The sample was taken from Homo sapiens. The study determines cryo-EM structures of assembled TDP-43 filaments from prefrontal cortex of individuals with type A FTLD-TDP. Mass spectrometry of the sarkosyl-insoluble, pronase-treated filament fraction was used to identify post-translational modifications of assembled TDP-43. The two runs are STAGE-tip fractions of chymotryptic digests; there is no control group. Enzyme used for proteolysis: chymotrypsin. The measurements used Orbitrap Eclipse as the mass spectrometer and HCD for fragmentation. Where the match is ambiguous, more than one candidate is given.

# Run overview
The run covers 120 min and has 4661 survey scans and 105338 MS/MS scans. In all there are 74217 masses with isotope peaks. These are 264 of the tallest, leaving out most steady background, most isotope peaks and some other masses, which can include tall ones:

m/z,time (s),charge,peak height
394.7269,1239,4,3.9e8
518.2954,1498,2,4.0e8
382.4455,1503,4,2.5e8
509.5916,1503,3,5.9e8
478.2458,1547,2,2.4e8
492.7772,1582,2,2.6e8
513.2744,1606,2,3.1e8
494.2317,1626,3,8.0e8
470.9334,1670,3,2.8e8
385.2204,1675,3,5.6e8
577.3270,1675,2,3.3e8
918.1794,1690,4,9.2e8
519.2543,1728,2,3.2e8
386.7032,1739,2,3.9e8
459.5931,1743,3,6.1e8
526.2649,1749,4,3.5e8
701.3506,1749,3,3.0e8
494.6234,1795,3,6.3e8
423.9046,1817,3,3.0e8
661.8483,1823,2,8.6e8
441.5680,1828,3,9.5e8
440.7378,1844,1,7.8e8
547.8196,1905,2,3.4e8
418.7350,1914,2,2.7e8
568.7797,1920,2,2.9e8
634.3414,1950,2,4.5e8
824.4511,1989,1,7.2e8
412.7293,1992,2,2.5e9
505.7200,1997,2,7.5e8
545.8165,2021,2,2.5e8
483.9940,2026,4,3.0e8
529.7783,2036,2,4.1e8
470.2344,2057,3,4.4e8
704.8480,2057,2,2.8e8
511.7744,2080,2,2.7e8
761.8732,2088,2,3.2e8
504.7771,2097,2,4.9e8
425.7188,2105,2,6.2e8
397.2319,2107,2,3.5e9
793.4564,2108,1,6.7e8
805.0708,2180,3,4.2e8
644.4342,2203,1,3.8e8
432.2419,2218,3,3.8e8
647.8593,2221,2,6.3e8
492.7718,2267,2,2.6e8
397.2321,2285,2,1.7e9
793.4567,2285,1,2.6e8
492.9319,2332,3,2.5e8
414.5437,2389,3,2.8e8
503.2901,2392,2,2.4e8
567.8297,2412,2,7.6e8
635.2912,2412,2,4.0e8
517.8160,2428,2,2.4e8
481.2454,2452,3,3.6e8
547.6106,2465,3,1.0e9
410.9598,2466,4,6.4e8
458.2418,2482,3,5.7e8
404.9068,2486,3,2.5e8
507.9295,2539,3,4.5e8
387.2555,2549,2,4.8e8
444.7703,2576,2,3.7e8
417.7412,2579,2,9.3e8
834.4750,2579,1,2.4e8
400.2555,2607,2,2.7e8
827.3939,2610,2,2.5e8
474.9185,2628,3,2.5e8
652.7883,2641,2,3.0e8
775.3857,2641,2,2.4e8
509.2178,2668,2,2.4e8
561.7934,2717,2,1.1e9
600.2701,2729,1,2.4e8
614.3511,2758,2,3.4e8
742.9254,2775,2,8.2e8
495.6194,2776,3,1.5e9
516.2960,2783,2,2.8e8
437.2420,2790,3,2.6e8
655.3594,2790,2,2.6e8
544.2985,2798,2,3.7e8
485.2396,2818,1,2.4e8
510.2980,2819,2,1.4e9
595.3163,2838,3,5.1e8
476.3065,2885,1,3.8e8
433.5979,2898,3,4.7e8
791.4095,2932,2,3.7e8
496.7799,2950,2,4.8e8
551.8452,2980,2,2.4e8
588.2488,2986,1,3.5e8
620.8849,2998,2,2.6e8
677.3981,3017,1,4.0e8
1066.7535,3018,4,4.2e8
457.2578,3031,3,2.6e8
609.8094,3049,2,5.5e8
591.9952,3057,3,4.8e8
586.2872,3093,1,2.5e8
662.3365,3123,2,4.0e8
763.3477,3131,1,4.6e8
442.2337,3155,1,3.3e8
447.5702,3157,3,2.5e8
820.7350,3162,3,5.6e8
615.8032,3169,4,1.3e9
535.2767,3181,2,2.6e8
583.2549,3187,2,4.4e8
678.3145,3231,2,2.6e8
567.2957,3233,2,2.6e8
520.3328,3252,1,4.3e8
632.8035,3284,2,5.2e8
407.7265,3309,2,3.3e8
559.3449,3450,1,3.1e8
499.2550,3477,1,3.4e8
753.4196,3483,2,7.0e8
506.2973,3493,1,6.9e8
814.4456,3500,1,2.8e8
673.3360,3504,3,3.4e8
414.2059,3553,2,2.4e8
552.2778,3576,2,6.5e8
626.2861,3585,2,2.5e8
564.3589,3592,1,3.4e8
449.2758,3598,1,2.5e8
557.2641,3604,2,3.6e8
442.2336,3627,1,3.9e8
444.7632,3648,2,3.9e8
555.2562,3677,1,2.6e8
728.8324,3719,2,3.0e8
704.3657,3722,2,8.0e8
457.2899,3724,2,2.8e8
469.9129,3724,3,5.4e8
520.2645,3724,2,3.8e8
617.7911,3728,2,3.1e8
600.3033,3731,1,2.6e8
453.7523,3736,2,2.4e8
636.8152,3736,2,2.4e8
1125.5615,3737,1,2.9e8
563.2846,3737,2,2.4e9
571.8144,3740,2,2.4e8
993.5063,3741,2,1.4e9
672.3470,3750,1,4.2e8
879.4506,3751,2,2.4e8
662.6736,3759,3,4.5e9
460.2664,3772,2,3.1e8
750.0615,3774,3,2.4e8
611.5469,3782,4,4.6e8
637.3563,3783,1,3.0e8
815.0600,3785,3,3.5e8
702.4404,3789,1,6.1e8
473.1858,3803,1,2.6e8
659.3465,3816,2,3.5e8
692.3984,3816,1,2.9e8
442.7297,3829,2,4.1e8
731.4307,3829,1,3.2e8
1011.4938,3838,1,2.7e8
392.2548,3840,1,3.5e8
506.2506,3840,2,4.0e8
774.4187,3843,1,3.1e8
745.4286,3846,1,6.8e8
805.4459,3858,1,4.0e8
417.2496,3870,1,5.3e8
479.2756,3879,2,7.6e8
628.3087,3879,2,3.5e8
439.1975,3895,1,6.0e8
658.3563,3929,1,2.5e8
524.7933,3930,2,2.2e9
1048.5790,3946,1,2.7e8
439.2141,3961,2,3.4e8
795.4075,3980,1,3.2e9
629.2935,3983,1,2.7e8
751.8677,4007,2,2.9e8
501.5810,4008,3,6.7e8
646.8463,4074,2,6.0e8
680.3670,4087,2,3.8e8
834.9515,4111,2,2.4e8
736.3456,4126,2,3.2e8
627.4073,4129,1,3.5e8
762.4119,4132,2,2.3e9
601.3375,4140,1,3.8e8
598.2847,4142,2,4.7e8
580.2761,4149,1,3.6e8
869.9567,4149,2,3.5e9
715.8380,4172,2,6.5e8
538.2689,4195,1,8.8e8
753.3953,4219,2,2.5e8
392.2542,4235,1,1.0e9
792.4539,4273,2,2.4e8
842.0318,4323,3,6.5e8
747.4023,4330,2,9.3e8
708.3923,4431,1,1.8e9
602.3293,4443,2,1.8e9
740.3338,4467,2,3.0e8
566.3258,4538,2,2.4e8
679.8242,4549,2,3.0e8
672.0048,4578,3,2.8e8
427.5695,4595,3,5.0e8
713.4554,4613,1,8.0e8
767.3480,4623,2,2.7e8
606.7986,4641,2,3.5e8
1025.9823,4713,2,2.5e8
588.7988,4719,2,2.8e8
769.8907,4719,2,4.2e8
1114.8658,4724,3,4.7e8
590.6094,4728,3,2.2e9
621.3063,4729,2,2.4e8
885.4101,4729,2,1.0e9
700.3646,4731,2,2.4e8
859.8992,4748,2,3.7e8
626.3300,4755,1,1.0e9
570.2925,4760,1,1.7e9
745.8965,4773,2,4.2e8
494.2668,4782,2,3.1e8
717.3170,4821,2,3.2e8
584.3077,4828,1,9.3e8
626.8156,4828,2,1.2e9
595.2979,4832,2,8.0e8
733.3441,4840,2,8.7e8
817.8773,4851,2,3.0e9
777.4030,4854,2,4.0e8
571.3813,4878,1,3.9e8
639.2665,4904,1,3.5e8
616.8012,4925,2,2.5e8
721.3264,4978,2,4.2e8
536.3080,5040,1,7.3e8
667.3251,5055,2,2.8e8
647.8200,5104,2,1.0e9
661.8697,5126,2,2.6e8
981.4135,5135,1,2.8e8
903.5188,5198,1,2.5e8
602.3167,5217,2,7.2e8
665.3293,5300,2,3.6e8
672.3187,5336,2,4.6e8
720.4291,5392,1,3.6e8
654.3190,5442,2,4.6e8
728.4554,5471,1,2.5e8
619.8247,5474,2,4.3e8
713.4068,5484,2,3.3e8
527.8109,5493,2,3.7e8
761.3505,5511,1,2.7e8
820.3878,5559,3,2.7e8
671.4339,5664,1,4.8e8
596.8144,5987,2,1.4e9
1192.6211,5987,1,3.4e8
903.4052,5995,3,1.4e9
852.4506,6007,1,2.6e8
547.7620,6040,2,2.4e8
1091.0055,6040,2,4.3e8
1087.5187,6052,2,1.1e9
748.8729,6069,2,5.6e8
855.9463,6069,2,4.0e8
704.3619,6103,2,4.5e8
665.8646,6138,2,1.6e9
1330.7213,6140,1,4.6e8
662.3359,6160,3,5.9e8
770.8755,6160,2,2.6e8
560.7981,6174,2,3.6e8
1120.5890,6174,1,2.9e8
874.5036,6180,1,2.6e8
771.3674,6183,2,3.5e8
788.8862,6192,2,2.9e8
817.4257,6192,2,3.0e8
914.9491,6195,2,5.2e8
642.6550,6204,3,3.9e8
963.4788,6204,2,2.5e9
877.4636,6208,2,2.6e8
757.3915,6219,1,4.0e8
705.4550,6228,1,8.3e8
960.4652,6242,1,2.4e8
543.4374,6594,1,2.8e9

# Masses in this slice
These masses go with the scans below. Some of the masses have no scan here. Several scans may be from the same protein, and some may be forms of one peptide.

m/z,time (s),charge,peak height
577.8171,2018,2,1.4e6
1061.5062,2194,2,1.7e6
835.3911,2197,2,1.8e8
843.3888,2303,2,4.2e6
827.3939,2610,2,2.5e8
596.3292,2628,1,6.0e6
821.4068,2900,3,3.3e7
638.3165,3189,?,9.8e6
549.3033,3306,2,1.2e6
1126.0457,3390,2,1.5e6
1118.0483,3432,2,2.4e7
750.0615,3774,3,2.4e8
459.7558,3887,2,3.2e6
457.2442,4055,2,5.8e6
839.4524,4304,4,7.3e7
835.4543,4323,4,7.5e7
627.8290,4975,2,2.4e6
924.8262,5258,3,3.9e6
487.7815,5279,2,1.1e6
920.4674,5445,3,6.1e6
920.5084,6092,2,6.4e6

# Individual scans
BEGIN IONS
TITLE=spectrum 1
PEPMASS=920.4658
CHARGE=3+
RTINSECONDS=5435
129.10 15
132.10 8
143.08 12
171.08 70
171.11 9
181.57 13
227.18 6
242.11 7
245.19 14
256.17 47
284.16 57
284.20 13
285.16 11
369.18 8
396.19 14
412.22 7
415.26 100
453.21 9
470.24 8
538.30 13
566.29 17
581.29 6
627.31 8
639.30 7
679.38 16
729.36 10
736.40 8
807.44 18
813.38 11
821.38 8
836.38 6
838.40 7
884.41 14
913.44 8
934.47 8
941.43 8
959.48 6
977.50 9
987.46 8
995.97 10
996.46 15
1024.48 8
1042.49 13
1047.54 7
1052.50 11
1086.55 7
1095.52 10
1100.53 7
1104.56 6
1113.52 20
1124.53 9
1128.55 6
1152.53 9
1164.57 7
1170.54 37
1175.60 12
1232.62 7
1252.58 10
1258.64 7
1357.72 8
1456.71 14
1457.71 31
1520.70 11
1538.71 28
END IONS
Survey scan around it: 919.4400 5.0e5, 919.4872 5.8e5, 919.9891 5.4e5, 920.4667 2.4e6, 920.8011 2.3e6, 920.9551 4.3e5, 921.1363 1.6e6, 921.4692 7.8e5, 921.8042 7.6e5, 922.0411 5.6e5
Peptide: AGEKGPSGEAGTAGPP[Oxidation]GTP[Oxidation]GPQGLLGAP[Oxidation]GIL
How sure: 0.35
Could also be: another sequence or form (0.65)
Assigned peaks: y1 = 132.10, y2-H2O = 227.18, int(GPS) = 242.11, y2 = 245.19, int(P[Oxidation]GI) = 284.16, y3-H2O = 284.20, b4-NH3 = 369.18, int(P[Oxidation]GPQ) = 396.19, int(EKGP) = 412.22, y4 = 415.26, int(P[Oxidation]GPQG) = 453.21, int(P[Oxidation]GPQGL) = 566.29, b7 = 627.31, b9 = 813.38, b10 = 884.41, a11 = 913.44, b11 = 941.43, b23++ = 995.97, b23++ 13C = 996.46, b12-H2O = 1024.48, b12 = 1042.49, b24++ = 1052.50, b13-H2O = 1095.52, b25-NH3++ = 1100.53, b13 = 1113.52, b26-H2O++ = 1128.55, b14-H2O = 1152.53, b27-NH3++ = 1164.57, b14 = 1170.54, b18-H2O = 1520.70, b18 = 1538.71

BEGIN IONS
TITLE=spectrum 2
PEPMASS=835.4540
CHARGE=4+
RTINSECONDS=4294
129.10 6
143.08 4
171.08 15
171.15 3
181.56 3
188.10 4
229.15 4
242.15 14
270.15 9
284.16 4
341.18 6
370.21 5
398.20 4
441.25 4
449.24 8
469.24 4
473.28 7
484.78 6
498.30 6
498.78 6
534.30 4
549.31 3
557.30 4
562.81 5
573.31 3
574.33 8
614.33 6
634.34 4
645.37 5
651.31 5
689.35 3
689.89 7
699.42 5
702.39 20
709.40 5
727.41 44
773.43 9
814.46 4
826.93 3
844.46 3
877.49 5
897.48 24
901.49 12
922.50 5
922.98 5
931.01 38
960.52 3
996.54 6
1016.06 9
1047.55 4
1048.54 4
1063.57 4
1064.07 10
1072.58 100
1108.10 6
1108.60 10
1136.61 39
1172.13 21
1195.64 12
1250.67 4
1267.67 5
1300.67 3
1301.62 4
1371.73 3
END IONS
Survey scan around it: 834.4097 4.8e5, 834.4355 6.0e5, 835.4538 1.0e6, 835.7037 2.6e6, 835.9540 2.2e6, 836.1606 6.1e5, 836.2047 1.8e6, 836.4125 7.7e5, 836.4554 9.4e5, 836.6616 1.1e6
Peptide: TGAKGAAGLP[Oxidation]GVAGAP[Oxidation]GLP[Oxidation]GPRGIP[Oxidation]GPVGAAGATGARGL
How sure: 0.35
Could also be: another sequence or form (0.65)
Assigned peaks: int(AA) = 143.08, int(P[Oxidation]G) = 171.08, int(AGL) = 242.15, int(P[Oxidation]GV) = 270.15, int(GLP[Oxidation]) = 284.16, b4-NH3 = 341.18, b5-NH3 = 398.20, b11++ = 449.24, b6-NH3 = 469.24, y5 = 473.28, b12++ = 498.78, b13++ = 534.30, y13++ = 549.31, b7 = 557.30, b14++ = 562.81, y6 = 574.33, b8 = 614.33, y15++ = 634.34, y7 = 645.37, a9 = 699.42, y8 = 702.39, b9-H2O = 709.40, b9 = 727.41, y9 = 773.43, y10 = 844.46, b11 = 897.48, y11 = 901.49, b33+++ = 922.50, y21++ = 931.01, b12 = 996.54, y23++ = 1016.06, y24-H2O++ = 1063.57, y24-NH3++ = 1064.07, y24++ = 1072.58, y25++ = 1108.10, y25++ 13C = 1108.60, y26++ = 1136.61, y27++ = 1172.13, b15 = 1195.64, y15 = 1267.67

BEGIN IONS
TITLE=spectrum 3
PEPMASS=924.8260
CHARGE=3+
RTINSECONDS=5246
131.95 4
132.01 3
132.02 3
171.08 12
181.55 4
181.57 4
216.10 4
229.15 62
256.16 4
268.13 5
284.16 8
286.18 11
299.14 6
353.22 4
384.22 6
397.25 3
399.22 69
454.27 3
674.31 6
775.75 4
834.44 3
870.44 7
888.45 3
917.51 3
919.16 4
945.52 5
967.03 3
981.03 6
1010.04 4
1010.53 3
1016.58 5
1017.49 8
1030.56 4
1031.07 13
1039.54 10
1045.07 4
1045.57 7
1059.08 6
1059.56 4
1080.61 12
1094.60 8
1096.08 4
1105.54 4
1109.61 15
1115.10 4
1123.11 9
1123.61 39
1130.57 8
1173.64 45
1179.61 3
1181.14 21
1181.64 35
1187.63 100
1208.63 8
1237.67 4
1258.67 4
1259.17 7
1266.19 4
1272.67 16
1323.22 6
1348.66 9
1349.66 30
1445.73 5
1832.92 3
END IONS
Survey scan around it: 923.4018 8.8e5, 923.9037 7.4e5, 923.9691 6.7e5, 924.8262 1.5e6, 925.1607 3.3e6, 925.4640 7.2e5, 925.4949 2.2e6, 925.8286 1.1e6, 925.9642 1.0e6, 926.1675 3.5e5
Peptide: GAP[Oxidation]GILGLP[Oxidation]GSRGERGLP[Oxidation]GVAGAVGEP[Oxidation]GPL
How sure: 0.40
Could also be: another sequence or form (0.60)
Assigned peaks: int(P[Oxidation]G) = 171.08, y2 = 229.15, int(P[Oxidation]GP) = 268.13, int(P[Oxidation]GI) = 284.16, y3 = 286.18, b4 = 299.14, int(P[Oxidation]GIL) = 397.25, y4 = 399.22, int(P[Oxidation]GILG) = 454.27, prec-NH3+++ = 919.16, b20++ = 945.52, b21++ = 981.03, y12 = 1039.54, b23++ = 1045.07, b23++ 13C = 1045.57, b24++ = 1094.60, y23++ = 1096.08, b25++ = 1123.11, y25++ = 1181.14, y25++ 13C = 1181.64, b26++ = 1187.63, y26++ = 1237.67, y27++ = 1266.19, b28++ = 1272.67

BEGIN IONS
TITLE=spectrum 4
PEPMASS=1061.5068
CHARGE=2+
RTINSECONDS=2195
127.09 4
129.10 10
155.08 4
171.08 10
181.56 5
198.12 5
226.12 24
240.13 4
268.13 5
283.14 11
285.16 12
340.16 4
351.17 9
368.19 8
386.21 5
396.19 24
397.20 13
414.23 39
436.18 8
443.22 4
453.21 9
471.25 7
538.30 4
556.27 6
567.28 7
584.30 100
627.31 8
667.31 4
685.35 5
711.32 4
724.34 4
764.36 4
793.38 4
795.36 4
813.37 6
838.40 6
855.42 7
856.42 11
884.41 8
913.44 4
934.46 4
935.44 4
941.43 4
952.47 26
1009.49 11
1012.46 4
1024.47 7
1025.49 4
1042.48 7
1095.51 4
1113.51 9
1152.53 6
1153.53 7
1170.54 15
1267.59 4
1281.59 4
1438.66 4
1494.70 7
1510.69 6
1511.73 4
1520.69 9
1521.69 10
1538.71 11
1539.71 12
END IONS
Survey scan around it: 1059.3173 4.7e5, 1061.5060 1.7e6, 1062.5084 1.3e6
Peptide: AGEKGPSGEAGTAGPP[Oxidation]GTP[Oxidation]GPQGL
How sure: 0.75
Could also be: another sequence or form (0.25)
Assigned peaks: int(GP-CO) = 127.09, int(GP) = 155.08, int(P[Oxidation]G) = 171.08, int(PQ-CO) = 198.12, int(PQ) = 226.12, int(GPP[Oxidation]) = 268.13, int(GPQ) = 283.14, b4-H2O = 368.19, b4 = 386.21, int(P[Oxidation]GPQ) = 396.19, y4-NH3 = 397.20, y4 = 414.23, b5 = 443.22, int(P[Oxidation]GPQG) = 453.21, y5 = 471.25, y6-NH3 = 567.28, y6 = 584.30, b7 = 627.31, y7 = 685.35, b9-H2O = 795.36, b9 = 813.37, y9-NH3 = 838.40, y9 = 855.42, a10 = 856.42, b10 = 884.41, a11 = 913.44, y10-H2O = 934.46, y10-NH3 = 935.44, b11 = 941.43, y10 = 952.47, y11 = 1009.49, b12-H2O = 1024.47, b12 = 1042.48, b13-H2O = 1095.51, b13 = 1113.51, b14-H2O = 1152.53, b14-H2O 13C = 1153.53, b14 = 1170.54, b15 = 1267.59, b18-H2O = 1520.69, b18-NH3 = 1521.69, b18 = 1538.71, b18 13C = 1539.71

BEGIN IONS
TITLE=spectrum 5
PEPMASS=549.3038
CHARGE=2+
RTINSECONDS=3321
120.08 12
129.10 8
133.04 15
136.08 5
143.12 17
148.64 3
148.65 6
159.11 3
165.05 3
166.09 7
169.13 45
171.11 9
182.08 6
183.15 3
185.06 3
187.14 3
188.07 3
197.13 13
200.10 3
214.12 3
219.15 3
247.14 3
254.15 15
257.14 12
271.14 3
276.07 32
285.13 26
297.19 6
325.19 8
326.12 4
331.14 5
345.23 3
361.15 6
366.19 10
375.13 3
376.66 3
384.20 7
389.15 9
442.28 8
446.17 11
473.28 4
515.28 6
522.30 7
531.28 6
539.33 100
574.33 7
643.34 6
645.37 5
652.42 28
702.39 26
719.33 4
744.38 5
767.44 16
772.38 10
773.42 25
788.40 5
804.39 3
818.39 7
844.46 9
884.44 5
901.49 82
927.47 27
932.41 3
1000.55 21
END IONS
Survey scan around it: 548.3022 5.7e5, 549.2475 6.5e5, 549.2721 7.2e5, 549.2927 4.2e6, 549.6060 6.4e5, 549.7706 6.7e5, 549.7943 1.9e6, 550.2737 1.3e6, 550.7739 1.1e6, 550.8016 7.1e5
Peptide: PVGAAGATGARGL
How sure: 0.90
Assigned peaks: a2 = 169.13, y2-H2O = 171.11, b2 = 197.13, int(GAA) = 200.10, b3 = 254.15, int(AAGA) = 271.14, a4 = 297.19, b4 = 325.19, y3 = 345.23, y5 = 473.28, y6 = 574.33, y7 = 645.37, y8 = 702.39, y9 = 773.42, y10 = 844.46, y11 = 901.49, y12 = 1000.55

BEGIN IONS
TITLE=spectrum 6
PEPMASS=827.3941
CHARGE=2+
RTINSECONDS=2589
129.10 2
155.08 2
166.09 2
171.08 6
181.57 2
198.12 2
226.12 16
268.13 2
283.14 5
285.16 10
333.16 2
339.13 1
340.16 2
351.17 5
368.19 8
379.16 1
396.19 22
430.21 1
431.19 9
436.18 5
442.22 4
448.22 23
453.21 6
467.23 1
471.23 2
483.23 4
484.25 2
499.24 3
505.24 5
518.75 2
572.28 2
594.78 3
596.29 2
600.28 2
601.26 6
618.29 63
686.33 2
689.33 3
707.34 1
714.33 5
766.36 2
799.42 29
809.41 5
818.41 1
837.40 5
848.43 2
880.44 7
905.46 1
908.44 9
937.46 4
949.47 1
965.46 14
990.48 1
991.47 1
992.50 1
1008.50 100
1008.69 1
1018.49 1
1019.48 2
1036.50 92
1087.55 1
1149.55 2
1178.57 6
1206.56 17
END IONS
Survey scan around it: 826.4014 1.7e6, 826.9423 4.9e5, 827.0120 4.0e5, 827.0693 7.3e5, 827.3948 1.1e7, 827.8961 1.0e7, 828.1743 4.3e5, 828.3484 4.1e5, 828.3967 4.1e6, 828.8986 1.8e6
Peptide: MGPRGPP[Oxidation]GAAGAP[Oxidation]GPQGF
How sure: 0.70
Could also be: another sequence or form (0.30)
Assigned peaks: int(GP) = 155.08, y1 = 166.09, int(P[Oxidation]G) = 171.08, int(PQ-CO) = 198.12, int(PQ) = 226.12, int(GPP[Oxidation]) = 268.13, int(GPQ) = 283.14, y3-H2O = 333.16, int(GPQG) = 340.16, y3 = 351.17, int(P[Oxidation]GPQ) = 396.19, y4-H2O = 430.21, y4-NH3 = 431.19, b4 = 442.22, y4 = 448.22, int(P[Oxidation]GPQG) = 453.21, int(PP[Oxidation]GAAG) = 467.23, b11++ = 483.23, b5 = 499.24, y5 = 505.24, b12++ = 518.75, b14-H2O++ = 594.78, b6 = 596.29, y6-NH3 = 601.26, y6 = 618.29, y7 = 689.33, b16-H2O++ = 707.34, b8 = 766.36, a9 = 809.41, b9 = 837.40, a10 = 880.44, b10 = 908.44, a11 = 937.46, b11 = 965.46, a12 = 1008.50, b12-H2O = 1018.49, b12-NH3 = 1019.48, b12 = 1036.50, b13 = 1149.55, a14 = 1178.57, b14 = 1206.56

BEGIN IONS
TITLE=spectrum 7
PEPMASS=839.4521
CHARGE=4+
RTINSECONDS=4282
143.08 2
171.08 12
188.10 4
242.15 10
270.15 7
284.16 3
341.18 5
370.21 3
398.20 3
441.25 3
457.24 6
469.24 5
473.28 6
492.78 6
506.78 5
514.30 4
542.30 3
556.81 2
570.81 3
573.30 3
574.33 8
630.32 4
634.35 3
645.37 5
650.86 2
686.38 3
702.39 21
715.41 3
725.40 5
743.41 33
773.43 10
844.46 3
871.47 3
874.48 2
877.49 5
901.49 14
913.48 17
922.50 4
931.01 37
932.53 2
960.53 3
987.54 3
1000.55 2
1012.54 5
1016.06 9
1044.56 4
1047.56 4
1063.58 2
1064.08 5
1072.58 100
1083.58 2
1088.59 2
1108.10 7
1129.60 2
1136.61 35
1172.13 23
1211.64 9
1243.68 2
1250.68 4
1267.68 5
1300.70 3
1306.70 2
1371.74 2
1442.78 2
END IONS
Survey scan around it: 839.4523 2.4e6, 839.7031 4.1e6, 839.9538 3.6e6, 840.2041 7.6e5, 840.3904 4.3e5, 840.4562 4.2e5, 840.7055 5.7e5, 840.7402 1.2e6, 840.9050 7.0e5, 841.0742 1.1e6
Peptide: no confident match

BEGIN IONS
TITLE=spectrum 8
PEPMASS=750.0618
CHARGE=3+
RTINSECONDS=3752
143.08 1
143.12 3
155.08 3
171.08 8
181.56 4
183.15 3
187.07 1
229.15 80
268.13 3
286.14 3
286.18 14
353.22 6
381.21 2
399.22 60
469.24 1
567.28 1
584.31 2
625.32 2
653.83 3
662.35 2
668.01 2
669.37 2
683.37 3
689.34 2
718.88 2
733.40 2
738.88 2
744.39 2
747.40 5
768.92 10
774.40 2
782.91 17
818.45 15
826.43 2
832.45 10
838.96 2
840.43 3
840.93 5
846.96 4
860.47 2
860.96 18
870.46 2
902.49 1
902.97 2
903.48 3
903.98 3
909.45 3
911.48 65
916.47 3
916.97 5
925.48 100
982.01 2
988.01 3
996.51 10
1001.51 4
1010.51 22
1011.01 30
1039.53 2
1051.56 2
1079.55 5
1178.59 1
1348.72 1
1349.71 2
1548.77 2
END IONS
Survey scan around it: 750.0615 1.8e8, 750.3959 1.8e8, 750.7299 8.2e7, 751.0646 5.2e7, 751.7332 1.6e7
Peptide: GLP[Oxidation]GSRGERGLP[Oxidation]GVAGAVGEP[Oxidation]GPL
How sure: 0.35
Could also be: another sequence or form (0.65)
Assigned peaks: int(P[Oxidation]G-CO) = 143.08, a2 = 143.12, int(GP) = 155.08, int(P[Oxidation]G) = 171.08, int(GE) = 187.07, y2 = 229.15, int(P[Oxidation]GP) = 268.13, int(VGE) = 286.14, y3 = 286.18, y4-H2O = 381.21, y4 = 399.22, int(P[Oxidation]GVAGA) = 469.24, y6-H2O = 567.28, b6 = 584.31, b13-NH3++ = 625.32, b14++ = 683.37, b15++ = 718.88, b16-NH3++ = 738.88, prec-NH3+++ = 744.39, b16++ = 747.40, b17-NH3++ = 774.40, b17++ = 782.91, b18++ = 832.45, b19++ = 860.96, b9-NH3 = 909.45, b20-H2O++ = 916.47, b20-NH3++ = 916.97, b20++ = 925.48, b21++ = 982.01, b22-H2O++ = 1001.51, b22++ = 1010.51, b22++ 13C = 1011.01, y12 = 1039.53, b11-NH3 = 1079.55

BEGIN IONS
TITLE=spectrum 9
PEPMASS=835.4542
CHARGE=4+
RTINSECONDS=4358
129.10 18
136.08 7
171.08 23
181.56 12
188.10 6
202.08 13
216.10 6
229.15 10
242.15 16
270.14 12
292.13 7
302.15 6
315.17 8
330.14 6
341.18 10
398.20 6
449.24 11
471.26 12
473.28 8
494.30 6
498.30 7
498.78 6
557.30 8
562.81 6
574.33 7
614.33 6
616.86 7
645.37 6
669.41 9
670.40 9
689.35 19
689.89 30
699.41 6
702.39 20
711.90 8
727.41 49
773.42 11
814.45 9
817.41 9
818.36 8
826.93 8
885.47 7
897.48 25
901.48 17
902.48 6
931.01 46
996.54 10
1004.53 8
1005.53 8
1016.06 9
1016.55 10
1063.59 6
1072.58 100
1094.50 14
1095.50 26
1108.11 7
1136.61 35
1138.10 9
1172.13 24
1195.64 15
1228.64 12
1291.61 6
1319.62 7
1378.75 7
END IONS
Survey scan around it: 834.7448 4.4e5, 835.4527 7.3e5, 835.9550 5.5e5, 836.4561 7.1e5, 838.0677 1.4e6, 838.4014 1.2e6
Peptide: TGAKGAAGLP[Oxidation]GVAGAP[Oxidation]GLP[Oxidation]GPRGIP[Oxidation]GPVGAAGATGARGL
How sure: 0.30
Could also be: another sequence or form (0.70)
Assigned peaks: int(P[Oxidation]G) = 171.08, int(AGL) = 242.15, int(P[Oxidation]GV) = 270.14, b4-NH3 = 341.18, b5-NH3 = 398.20, b11++ = 449.24, y5 = 473.28, b12++ = 498.78, b7 = 557.30, b14++ = 562.81, y6 = 574.33, b8 = 614.33, y7 = 645.37, a9 = 699.41, y8 = 702.39, b9 = 727.41, y9 = 773.42, b11 = 897.48, y11 = 901.48, y21++ = 931.01, b12 = 996.54, y23++ = 1016.06, y24-H2O++ = 1063.59, y24++ = 1072.58, y25++ = 1108.11, y26++ = 1136.61, y27++ = 1172.13, b15 = 1195.64

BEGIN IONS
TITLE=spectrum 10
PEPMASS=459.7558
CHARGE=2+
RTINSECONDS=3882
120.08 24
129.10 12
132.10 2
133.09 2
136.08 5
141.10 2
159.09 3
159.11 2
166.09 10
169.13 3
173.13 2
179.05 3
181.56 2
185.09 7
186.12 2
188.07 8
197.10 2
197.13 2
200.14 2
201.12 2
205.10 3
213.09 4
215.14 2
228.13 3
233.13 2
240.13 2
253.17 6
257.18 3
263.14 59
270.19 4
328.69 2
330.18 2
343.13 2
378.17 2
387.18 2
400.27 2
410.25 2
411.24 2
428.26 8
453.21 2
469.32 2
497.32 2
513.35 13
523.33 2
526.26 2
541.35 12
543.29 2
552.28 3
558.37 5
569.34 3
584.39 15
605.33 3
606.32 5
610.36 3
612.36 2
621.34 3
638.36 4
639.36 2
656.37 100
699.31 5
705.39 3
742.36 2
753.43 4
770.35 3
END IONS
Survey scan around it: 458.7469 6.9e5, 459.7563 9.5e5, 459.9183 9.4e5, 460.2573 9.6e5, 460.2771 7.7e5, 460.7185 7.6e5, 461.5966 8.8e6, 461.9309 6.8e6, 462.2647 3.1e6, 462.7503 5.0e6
Peptide: LRGTIDPF
How sure: 0.85
Could also be: another sequence or form (0.15)
Assigned peaks: immonium F = 120.08, y1 = 166.09, int(DP-CO) = 185.09, int(TI-H2O) = 197.13, int(DP) = 213.09, int(TI) = 215.14, b2-NH3 = 253.17, y2 = 263.14, b2 = 270.19, b6++ = 328.69, y3 = 378.17, a4 = 400.27, b4-H2O = 410.25, b4-NH3 = 411.24, b4 = 428.26, a5 = 513.35, b5 = 541.35, b6-H2O = 638.36, b6 = 656.37, b7 = 753.43

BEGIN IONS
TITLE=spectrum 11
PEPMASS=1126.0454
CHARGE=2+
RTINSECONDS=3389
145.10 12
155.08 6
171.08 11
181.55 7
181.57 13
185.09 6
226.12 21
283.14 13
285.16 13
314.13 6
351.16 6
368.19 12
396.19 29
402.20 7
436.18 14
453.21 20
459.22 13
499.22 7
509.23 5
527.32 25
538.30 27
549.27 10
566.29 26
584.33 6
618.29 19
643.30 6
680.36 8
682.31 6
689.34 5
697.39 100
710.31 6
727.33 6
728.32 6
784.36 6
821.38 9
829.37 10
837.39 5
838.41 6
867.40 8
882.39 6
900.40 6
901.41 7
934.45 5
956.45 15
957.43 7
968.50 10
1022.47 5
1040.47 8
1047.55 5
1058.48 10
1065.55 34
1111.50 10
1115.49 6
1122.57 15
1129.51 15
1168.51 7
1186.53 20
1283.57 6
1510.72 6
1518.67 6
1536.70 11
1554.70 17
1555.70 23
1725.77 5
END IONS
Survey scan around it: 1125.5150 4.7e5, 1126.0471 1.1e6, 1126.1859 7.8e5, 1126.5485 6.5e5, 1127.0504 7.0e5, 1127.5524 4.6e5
Peptide: unassigned

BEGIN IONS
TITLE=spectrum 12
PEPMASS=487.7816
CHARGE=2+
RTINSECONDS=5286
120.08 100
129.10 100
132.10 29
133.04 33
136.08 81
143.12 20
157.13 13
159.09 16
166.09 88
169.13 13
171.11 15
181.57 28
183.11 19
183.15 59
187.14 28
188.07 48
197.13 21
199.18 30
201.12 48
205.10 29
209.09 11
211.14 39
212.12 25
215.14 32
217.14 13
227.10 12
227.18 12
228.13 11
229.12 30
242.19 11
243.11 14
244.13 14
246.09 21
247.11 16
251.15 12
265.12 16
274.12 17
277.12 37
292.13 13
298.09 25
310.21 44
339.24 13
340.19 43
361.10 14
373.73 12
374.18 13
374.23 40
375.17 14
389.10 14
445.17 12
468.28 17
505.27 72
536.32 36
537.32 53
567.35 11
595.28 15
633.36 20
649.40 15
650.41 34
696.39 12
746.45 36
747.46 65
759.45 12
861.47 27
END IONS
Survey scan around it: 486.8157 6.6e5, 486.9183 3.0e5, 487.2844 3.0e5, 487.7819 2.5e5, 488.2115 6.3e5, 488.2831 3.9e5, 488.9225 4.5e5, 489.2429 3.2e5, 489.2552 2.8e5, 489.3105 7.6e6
Peptide: IDIKPIEF
How sure: 0.99
Assigned peaks: immonium F = 120.08, y1 = 166.09, a2 = 201.12, b2 = 229.12, y2-H2O = 277.12, int(IKP) = 339.24, int(PIE) = 340.19, y6++ = 373.73, int(KPIE) = 468.28, y4 = 505.27, b5 = 567.35, y5 = 633.36, y6 = 746.45, y7 = 861.47

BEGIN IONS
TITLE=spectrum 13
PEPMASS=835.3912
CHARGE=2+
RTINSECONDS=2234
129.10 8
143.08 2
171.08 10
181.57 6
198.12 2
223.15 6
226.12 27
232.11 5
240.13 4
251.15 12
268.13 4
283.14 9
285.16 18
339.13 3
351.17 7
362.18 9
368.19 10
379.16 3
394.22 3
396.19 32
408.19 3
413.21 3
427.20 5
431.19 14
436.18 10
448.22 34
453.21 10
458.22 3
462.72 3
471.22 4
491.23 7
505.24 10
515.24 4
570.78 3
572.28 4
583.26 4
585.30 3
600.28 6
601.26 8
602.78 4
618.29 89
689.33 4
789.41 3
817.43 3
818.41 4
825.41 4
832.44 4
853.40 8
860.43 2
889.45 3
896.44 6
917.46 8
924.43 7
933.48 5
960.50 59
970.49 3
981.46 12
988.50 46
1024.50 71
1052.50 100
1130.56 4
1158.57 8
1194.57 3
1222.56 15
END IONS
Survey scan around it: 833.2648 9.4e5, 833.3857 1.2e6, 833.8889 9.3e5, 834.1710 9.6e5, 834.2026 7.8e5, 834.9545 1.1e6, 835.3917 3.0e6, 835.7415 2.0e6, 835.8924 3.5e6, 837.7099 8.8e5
Peptide: M[Oxidation]GPRGPP[Oxidation]GAAGAP[Oxidation]GPQGF
How sure: 0.60
Could also be: MGP[Oxidation]RGPP[Oxidation]GAAGAP[Oxidation]GPQGF (0.10); another sequence or form (0.30)
Localization is not certain.
Assigned peaks (first sequence): int(AA) = 143.08, int(P[Oxidation]G) = 171.08, int(PQ-CO) = 198.12, int(PQ) = 226.12, int(GPP[Oxidation]) = 268.13, int(GPQ) = 283.14, y3 = 351.17, b4-CH4SO = 394.22, int(P[Oxidation]GPQ) = 396.19, b9++ = 427.20, y4-NH3 = 431.19, y4 = 448.22, int(P[Oxidation]GPQG) = 453.21, b4 = 458.22, b10++ = 462.72, b11++ = 491.23, y5 = 505.24, b5 = 515.24, y6-NH3 = 601.26, b14-H2O++ = 602.78, y6 = 618.29, y7 = 689.33, b9 = 853.40, a10 = 896.44, b11-CH4SO = 917.46, b10 = 924.43, b11 = 981.46, b12-CH4SO = 988.50, a12 = 1024.50, b12 = 1052.50, b14-CH4SO = 1158.57, a14 = 1194.57, b14 = 1222.56

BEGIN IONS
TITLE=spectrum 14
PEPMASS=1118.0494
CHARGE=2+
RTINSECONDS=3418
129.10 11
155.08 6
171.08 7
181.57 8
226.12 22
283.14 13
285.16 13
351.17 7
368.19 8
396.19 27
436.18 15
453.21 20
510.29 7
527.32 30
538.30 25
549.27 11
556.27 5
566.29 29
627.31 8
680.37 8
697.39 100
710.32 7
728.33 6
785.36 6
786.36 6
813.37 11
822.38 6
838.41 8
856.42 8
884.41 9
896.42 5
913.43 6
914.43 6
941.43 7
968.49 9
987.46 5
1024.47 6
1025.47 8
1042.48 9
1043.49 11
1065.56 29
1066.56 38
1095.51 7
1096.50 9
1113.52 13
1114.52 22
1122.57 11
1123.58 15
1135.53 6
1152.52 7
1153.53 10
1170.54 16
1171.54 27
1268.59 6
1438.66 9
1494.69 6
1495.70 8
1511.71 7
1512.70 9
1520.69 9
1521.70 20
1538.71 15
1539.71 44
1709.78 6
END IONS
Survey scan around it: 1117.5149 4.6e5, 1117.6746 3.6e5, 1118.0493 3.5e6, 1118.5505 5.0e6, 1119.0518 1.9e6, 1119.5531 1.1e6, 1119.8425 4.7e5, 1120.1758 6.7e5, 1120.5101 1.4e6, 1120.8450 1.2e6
Peptide: AGEKGPSGEAGTAGPP[Oxidation]GTP[Oxidation]GPQGLL
How sure: 0.35
Could also be: another sequence or form (0.65)
Assigned peaks: int(GP) = 155.08, int(P[Oxidation]G) = 171.08, int(PQ) = 226.12, int(GPQ) = 283.14, b4-H2O = 368.19, int(P[Oxidation]GPQ) = 396.19, int(P[Oxidation]GPQG) = 453.21, y5-NH3 = 510.29, y5 = 527.32, int(P[Oxidation]GPQGL) = 566.29, b7 = 627.31, y7 = 697.39, b9 = 813.37, a10 = 856.42, b10 = 884.41, a11 = 913.43, a11 13C = 914.43, b11 = 941.43, b12-H2O = 1024.47, b12 = 1042.48, b24-H2O++ = 1043.49, y11 = 1065.56, y11 13C = 1066.56, b13-H2O = 1095.51, b13 = 1113.52, y12 = 1122.57, y12 13C = 1123.58, b14-H2O = 1152.52, b14-H2O 13C = 1153.53, b14 = 1170.54, b18-H2O = 1520.69, b18 = 1538.71

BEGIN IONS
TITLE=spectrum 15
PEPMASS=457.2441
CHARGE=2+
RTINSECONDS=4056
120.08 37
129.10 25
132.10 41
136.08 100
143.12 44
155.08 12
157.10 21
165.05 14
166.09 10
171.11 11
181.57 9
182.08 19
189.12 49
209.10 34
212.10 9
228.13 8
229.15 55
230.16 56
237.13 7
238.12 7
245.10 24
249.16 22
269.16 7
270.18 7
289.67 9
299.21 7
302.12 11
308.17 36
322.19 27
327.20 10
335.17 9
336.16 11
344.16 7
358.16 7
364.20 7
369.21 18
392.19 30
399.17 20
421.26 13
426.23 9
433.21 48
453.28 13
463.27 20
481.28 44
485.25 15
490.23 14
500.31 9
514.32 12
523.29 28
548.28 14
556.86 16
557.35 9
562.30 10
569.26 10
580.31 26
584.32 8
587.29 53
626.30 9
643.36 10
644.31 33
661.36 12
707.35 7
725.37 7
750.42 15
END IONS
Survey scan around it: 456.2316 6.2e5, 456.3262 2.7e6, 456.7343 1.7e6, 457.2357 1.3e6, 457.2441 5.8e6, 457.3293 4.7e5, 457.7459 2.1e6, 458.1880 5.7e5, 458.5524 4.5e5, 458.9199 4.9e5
Peptide: VGLGPGPM[Oxidation]GL
How sure: 0.90
Could also be: VGLGPGP[Oxidation]MGL (0.05)
Localization is not certain.
Assigned peaks (first sequence): a2 = 129.10, y1 = 132.10, b2 = 157.10, y2-H2O = 171.11, y2 = 189.12, int(GPG) = 212.10, int(GLG) = 228.13, b3 = 270.18, a4 = 299.21, int(GPM[Oxidation]) = 302.12, b4 = 327.20, y3 = 336.16, y4-CH4SO = 369.21, int(PGPM[Oxidation]) = 399.17, y5-CH4SO = 426.23, y4 = 433.21, a6 = 453.28, b6-H2O = 463.27, b6 = 481.28, y5 = 490.23, y6-CH4SO = 523.29, y7-CH4SO = 580.31, y6 = 587.29, y7 = 644.31, b8-H2O = 707.35, b8 = 725.37, y9-CH4SO = 750.42

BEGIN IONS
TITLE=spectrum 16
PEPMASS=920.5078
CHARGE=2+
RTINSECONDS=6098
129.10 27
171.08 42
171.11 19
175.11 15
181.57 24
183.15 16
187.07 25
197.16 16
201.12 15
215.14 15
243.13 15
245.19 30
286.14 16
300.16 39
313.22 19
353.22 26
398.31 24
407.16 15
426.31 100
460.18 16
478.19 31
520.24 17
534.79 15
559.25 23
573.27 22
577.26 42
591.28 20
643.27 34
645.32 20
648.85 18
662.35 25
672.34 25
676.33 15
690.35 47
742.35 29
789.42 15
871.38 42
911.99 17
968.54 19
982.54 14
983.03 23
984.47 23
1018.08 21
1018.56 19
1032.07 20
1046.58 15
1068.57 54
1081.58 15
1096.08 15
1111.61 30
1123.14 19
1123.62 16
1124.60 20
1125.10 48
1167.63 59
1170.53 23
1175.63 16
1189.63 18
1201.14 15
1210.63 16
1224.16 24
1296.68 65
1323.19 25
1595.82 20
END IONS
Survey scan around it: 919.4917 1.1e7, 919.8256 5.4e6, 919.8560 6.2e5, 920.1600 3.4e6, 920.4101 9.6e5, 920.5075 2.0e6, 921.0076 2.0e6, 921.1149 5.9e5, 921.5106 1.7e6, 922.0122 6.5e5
Peptide: KALIPSSQNEVELGELL
How sure: 0.90
Assigned peaks: y2 = 245.19, int(ELG) = 300.16, b3 = 313.22, a4 = 398.31, b4 = 426.31, b10++ = 534.79, int(PSSQNE) = 643.27, b12++ = 648.85, b15-H2O++ = 789.42, prec-NH3++ = 911.99, b10 = 1068.57, b11 = 1167.63, b12 = 1296.68, b15 = 1595.82

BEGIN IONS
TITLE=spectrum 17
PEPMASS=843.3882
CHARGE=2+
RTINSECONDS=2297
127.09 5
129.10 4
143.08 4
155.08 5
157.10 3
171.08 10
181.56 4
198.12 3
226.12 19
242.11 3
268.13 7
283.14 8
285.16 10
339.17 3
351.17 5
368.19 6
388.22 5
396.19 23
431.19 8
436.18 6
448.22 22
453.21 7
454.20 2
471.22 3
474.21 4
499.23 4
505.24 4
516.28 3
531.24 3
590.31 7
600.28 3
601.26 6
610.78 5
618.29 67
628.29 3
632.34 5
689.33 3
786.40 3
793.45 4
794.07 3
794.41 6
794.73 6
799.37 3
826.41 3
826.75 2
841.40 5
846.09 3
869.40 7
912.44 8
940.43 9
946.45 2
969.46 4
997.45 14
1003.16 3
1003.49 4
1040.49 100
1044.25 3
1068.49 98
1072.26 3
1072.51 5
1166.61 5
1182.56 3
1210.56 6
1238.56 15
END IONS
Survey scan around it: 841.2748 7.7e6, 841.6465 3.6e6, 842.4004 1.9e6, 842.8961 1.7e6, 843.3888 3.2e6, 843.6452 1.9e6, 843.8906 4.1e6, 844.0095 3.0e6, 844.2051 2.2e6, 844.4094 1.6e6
Peptide: M[Oxidation]GP[Oxidation]RGPP[Oxidation]GAAGAP[Oxidation]GPQGF
How sure: 0.70
Could also be: another sequence or form (0.30)
Assigned peaks: int(GP-CO) = 127.09, int(AA) = 143.08, int(GP) = 155.08, int(GP[Oxidation]) = 171.08, int(PQ-CO) = 198.12, int(PQ) = 226.12, int(P[Oxidation]GA) = 242.11, int(GPP[Oxidation]) = 268.13, int(GPQ) = 283.14, int(PP[Oxidation]GA) = 339.17, y3 = 351.17, int(P[Oxidation]GPQ) = 396.19, y4-NH3 = 431.19, y4 = 448.22, int(P[Oxidation]GPQG) = 453.21, b4 = 474.21, b11++ = 499.23, y5 = 505.24, b5 = 531.24, y6-NH3 = 601.26, b14-H2O++ = 610.78, y6 = 618.29, b6 = 628.29, y7 = 689.33, a9 = 841.40, b9 = 869.40, a10 = 912.44, b10 = 940.43, a11 = 969.46, b11 = 997.45, a12 = 1040.49, b12 = 1068.49, a14 = 1210.56, b14 = 1238.56

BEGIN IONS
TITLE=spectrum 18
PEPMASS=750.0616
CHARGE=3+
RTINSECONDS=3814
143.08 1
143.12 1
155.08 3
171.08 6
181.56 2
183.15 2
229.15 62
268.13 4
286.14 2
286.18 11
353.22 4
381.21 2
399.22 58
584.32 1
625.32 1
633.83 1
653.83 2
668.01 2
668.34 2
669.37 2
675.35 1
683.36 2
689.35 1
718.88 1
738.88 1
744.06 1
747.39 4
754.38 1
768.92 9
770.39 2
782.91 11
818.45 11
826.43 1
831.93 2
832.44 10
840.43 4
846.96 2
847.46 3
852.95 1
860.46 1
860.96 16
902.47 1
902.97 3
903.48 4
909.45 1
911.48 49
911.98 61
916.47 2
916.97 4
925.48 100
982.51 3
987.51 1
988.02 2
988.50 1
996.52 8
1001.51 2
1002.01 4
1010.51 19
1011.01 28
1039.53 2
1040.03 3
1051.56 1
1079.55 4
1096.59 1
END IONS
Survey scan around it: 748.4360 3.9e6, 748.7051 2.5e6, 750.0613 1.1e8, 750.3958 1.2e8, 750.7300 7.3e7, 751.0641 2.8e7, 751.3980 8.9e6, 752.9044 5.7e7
Peptide: GLP[Oxidation]GSRGERGLP[Oxidation]GVAGAVGEP[Oxidation]GPL
How sure: 0.65
Could also be: another sequence or form (0.35)
Assigned peaks: int(P[Oxidation]G-CO) = 143.08, a2 = 143.12, int(GP) = 155.08, int(P[Oxidation]G) = 171.08, y2 = 229.15, int(P[Oxidation]GP) = 268.13, int(VGE) = 286.14, y3 = 286.18, y4-H2O = 381.21, y4 = 399.22, b6 = 584.32, b13-NH3++ = 625.32, b13++ = 633.83, b14++ = 683.36, b15++ = 718.88, b16-NH3++ = 738.88, prec-H2O+++ = 744.06, b16++ = 747.39, b17++ = 782.91, b18++ = 832.44, b19++ = 860.96, y19-NH3++ = 902.47, y19-NH3++ 13C = 902.97, y19-NH3++ 13C2 = 903.48, b9-NH3 = 909.45, b20-H2O++ = 916.47, b20-NH3++ = 916.97, b20++ = 925.48, b22-H2O++ = 1001.51, b22-NH3++ = 1002.01, b22++ = 1010.51, b22++ 13C = 1011.01, y12 = 1039.53, b11-NH3 = 1079.55, b11 = 1096.59

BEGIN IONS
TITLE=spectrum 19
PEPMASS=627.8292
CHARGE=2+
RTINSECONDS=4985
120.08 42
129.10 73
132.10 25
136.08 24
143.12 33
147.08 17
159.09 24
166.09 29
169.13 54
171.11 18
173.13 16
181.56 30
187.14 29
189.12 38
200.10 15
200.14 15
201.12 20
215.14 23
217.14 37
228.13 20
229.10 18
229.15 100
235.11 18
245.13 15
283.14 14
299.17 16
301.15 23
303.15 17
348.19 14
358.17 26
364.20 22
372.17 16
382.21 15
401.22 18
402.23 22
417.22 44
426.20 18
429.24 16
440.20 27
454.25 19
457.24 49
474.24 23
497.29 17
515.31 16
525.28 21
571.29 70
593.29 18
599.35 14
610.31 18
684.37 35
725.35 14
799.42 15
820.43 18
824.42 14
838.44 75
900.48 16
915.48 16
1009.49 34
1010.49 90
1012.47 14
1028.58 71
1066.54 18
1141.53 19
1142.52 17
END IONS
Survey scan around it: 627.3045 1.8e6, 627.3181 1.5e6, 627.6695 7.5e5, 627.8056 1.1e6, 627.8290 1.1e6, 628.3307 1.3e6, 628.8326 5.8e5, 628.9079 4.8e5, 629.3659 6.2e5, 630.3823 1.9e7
Compared with scan 15, this peptide measures about 341.17 Da heavier. Recurring here: that scan's y1 and y2. Shifted by that mass: scan 15's b8 to 1066.54 (b12 here).
Peptide: DGKGVGLGPGPMGL
How sure: 0.99
Assigned peaks: y1 = 132.10, y2-H2O = 171.11, y2 = 189.12, int(GLG) = 228.13, b3-H2O = 283.14, b3 = 301.15, b4 = 358.17, b9-H2O++ = 382.21, y4 = 417.22, a5 = 429.24, int(PGPMG) = 440.20, b5 = 457.24, y5 = 474.24, y6 = 571.29, b8 = 684.37, b10-H2O = 820.43, b10 = 838.44, b12 = 1066.54

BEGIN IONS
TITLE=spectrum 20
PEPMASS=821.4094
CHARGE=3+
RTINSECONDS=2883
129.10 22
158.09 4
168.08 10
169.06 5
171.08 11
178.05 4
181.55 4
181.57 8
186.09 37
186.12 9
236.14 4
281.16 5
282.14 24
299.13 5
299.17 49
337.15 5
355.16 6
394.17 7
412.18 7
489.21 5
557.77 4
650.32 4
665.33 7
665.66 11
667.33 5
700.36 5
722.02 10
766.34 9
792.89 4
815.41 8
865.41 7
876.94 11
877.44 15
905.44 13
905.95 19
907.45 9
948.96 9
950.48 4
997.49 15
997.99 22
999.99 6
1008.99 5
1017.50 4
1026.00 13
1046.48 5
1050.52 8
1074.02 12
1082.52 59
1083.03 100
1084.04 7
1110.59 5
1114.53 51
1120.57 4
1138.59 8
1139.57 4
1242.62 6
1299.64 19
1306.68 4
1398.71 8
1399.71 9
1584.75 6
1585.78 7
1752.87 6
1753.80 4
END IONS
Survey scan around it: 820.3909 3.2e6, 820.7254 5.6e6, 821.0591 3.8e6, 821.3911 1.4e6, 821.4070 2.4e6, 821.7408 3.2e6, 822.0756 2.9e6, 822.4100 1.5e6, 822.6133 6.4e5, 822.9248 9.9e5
Peptide: QGLP[Oxidation]GPSGPAGEVGKP[Oxidation]GERGLHGEF
How sure: 0.75
Could also be: another sequence or form (0.25)
Assigned peaks: a2 = 158.09, b2-H2O = 168.08, b2-NH3 = 169.06, int(P[Oxidation]G) = 171.08, b2 = 186.09, int(GK) = 186.12, b3-H2O = 281.16, b3-NH3 = 282.14, int(GPSG) = 299.13, b3 = 299.17, int(P[Oxidation]GPS) = 355.16, int(P[Oxidation]GPSG) = 412.18, y4 = 489.21, y10++ = 557.77, y12++ = 650.32, y22+++ = 722.02, y15++ = 792.89, y7 = 815.41, y17++ = 876.94, y17++ 13C = 877.44, y18++ = 905.44, y18++ 13C = 905.95, y19++ = 948.96, y20++ = 997.49, y20++ 13C = 997.99, y21-NH3++ = 1017.50, y21++ = 1026.00, b12-H2O = 1046.48, y22-NH3++ = 1074.02, y22++ = 1082.52, y22++ 13C = 1083.03, y10 = 1114.53, y11 = 1242.62, y12 = 1299.64, y13 = 1398.71, y13 13C = 1399.71, y17 = 1752.87

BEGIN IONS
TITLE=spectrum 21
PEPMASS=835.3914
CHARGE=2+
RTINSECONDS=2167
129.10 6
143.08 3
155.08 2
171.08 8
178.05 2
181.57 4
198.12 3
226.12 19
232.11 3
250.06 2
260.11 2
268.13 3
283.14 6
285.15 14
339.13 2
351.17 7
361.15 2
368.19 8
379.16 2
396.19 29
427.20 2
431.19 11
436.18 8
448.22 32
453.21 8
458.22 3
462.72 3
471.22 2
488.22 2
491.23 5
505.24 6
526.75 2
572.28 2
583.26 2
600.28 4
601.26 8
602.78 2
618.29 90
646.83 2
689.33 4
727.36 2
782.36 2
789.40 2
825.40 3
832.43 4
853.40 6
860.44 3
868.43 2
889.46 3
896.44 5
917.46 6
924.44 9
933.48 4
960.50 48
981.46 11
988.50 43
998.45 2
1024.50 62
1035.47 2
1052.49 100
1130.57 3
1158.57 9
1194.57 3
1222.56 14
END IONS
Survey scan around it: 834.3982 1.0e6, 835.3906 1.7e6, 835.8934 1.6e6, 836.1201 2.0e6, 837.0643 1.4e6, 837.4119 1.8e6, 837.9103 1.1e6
Peptide: M[Oxidation]GPRGPP[Oxidation]GAAGAP[Oxidation]GPQGF
How sure: 0.55
Could also be: MGP[Oxidation]RGPP[Oxidation]GAAGAP[Oxidation]GPQGF (0.10); another sequence or form (0.35)
Localization is not certain.
Assigned peaks (first sequence): int(AA) = 143.08, int(GP) = 155.08, int(P[Oxidation]G) = 171.08, int(PQ-CO) = 198.12, int(PQ) = 226.12, int(GPP[Oxidation]) = 268.13, int(GPQ) = 283.14, y3 = 351.17, int(P[Oxidation]GPQ) = 396.19, b9++ = 427.20, y4-NH3 = 431.19, y4 = 448.22, int(P[Oxidation]GPQG) = 453.21, b4 = 458.22, b10++ = 462.72, y5-NH3 = 488.22, b11++ = 491.23, y5 = 505.24, b12++ = 526.75, y6-NH3 = 601.26, b14-H2O++ = 602.78, y6 = 618.29, y7 = 689.33, b8 = 782.36, b9-CH4SO = 789.40, a9 = 825.40, b9 = 853.40, b10-CH4SO = 860.44, a10 = 896.44, b11-CH4SO = 917.46, b10 = 924.44, b11 = 981.46, b12-CH4SO = 988.50, a12 = 1024.50, b12-NH3 = 1035.47, b12 = 1052.49, b14-CH4SO = 1158.57, a14 = 1194.57, b14 = 1222.56

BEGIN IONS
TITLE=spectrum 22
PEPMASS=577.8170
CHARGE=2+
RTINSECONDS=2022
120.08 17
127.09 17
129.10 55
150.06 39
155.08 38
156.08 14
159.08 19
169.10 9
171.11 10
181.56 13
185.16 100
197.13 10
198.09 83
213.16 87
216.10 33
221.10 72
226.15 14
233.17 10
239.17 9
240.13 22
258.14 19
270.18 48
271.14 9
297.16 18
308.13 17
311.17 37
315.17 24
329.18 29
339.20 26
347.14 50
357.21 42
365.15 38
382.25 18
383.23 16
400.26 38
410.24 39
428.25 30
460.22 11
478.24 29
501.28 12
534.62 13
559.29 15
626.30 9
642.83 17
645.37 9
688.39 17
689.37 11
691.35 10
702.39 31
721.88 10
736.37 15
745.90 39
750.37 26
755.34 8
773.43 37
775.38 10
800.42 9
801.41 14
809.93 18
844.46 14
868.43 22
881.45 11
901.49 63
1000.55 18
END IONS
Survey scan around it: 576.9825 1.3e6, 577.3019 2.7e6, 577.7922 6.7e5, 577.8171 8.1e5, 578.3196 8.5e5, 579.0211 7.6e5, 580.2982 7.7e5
Relative to scan 5, this peptide measures about 57.03 Da heavier. Shared peaks include scan 5's y7, y8, y9, y10, y11 and y12. Shifted by that mass: that scan's b3 to 311.17 (b4 here).
Peptide: GPVGAAGATGARGL
How sure: 0.90
Assigned peaks: a2 = 127.09, b2 = 155.08, y2-H2O = 171.11, a3 = 226.15, b4 = 311.17, y7 = 645.37, y8 = 702.39, y9 = 773.43, y10 = 844.46, y11 = 901.49, y12 = 1000.55

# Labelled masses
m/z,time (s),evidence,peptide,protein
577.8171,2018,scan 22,GPVGAAGATGARGL,COL1A2
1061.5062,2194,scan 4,AGEKGPSGEAGTAGPP[Oxidation]GTP[Oxidation]GPQGL (uncertain),"COL1A2, if the peptide is right"
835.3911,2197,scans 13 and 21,M[Oxidation]GPRGPP[Oxidation]GAAGAP[Oxidation]GPQGF (uncertain),"COL1A2, if the peptide is right"
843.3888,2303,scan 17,M[Oxidation]GP[Oxidation]RGPP[Oxidation]GAAGAP[Oxidation]GPQGF (uncertain),"COL1A2, if the peptide is right"
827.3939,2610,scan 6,MGPRGPP[Oxidation]GAAGAP[Oxidation]GPQGF (uncertain),"COL1A2, if the peptide is right"
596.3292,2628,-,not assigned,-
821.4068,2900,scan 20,QGLP[Oxidation]GPSGPAGEVGKP[Oxidation]GERGLHGEF (uncertain),"COL1A2, if the peptide is right"
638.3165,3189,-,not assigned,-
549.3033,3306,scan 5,PVGAAGATGARGL,COL1A2
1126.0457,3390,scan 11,not assigned,-
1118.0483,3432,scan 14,AGEKGPSGEAGTAGPP[Oxidation]GTP[Oxidation]GPQGLL (only a guess),"COL1A2, if the peptide is right"
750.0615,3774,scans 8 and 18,GLP[Oxidation]GSRGERGLP[Oxidation]GVAGAVGEP[Oxidation]GPL (uncertain),"COL1A2, if the peptide is right"
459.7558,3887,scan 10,LRGTIDPF,SYT17
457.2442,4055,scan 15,VGLGPGPM[Oxidation]GL (site uncertain),COL1A2
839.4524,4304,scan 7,not assigned,-
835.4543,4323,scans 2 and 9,TGAKGAAGLP[Oxidation]GVAGAP[Oxidation]GLP[Oxidation]GPRGIP[Oxidation]GPVGAAGATGARGL (only a guess),"COL1A2, if the peptide is right"
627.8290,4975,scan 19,DGKGVGLGPGPMGL,COL1A2
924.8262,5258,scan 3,GAP[Oxidation]GILGLP[Oxidation]GSRGERGLP[Oxidation]GVAGAVGEP[Oxidation]GPL (only a guess),"COL1A2, if the peptide is right"
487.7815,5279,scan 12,IDIKPIEF,SYT17
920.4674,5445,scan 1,AGEKGPSGEAGTAGPP[Oxidation]GTP[Oxidation]GPQGLLGAP[Oxidation]GIL (only a guess),"COL1A2, if the peptide is right"
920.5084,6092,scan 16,KALIPSSQNEVELGELL,SYT17

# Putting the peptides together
- Scans 5, 15, 19 and 22: 4 peptides of Collagen alpha-2(I) chain (COL1A2, P08123). These scans cover residues 82-95 and 331-344 of its 1366 residues. Scans 1, 2, 3, 4, 6, 8, 9, 13, 14, 17, 18, 20 and 21 may belong here too.
- Scans 10, 12 and 16: 3 peptides of Synaptotagmin-17 (SYT17, Q9BSW7). These scans cover residues 122-129, 310-326 and 380-387 of its 474 residues.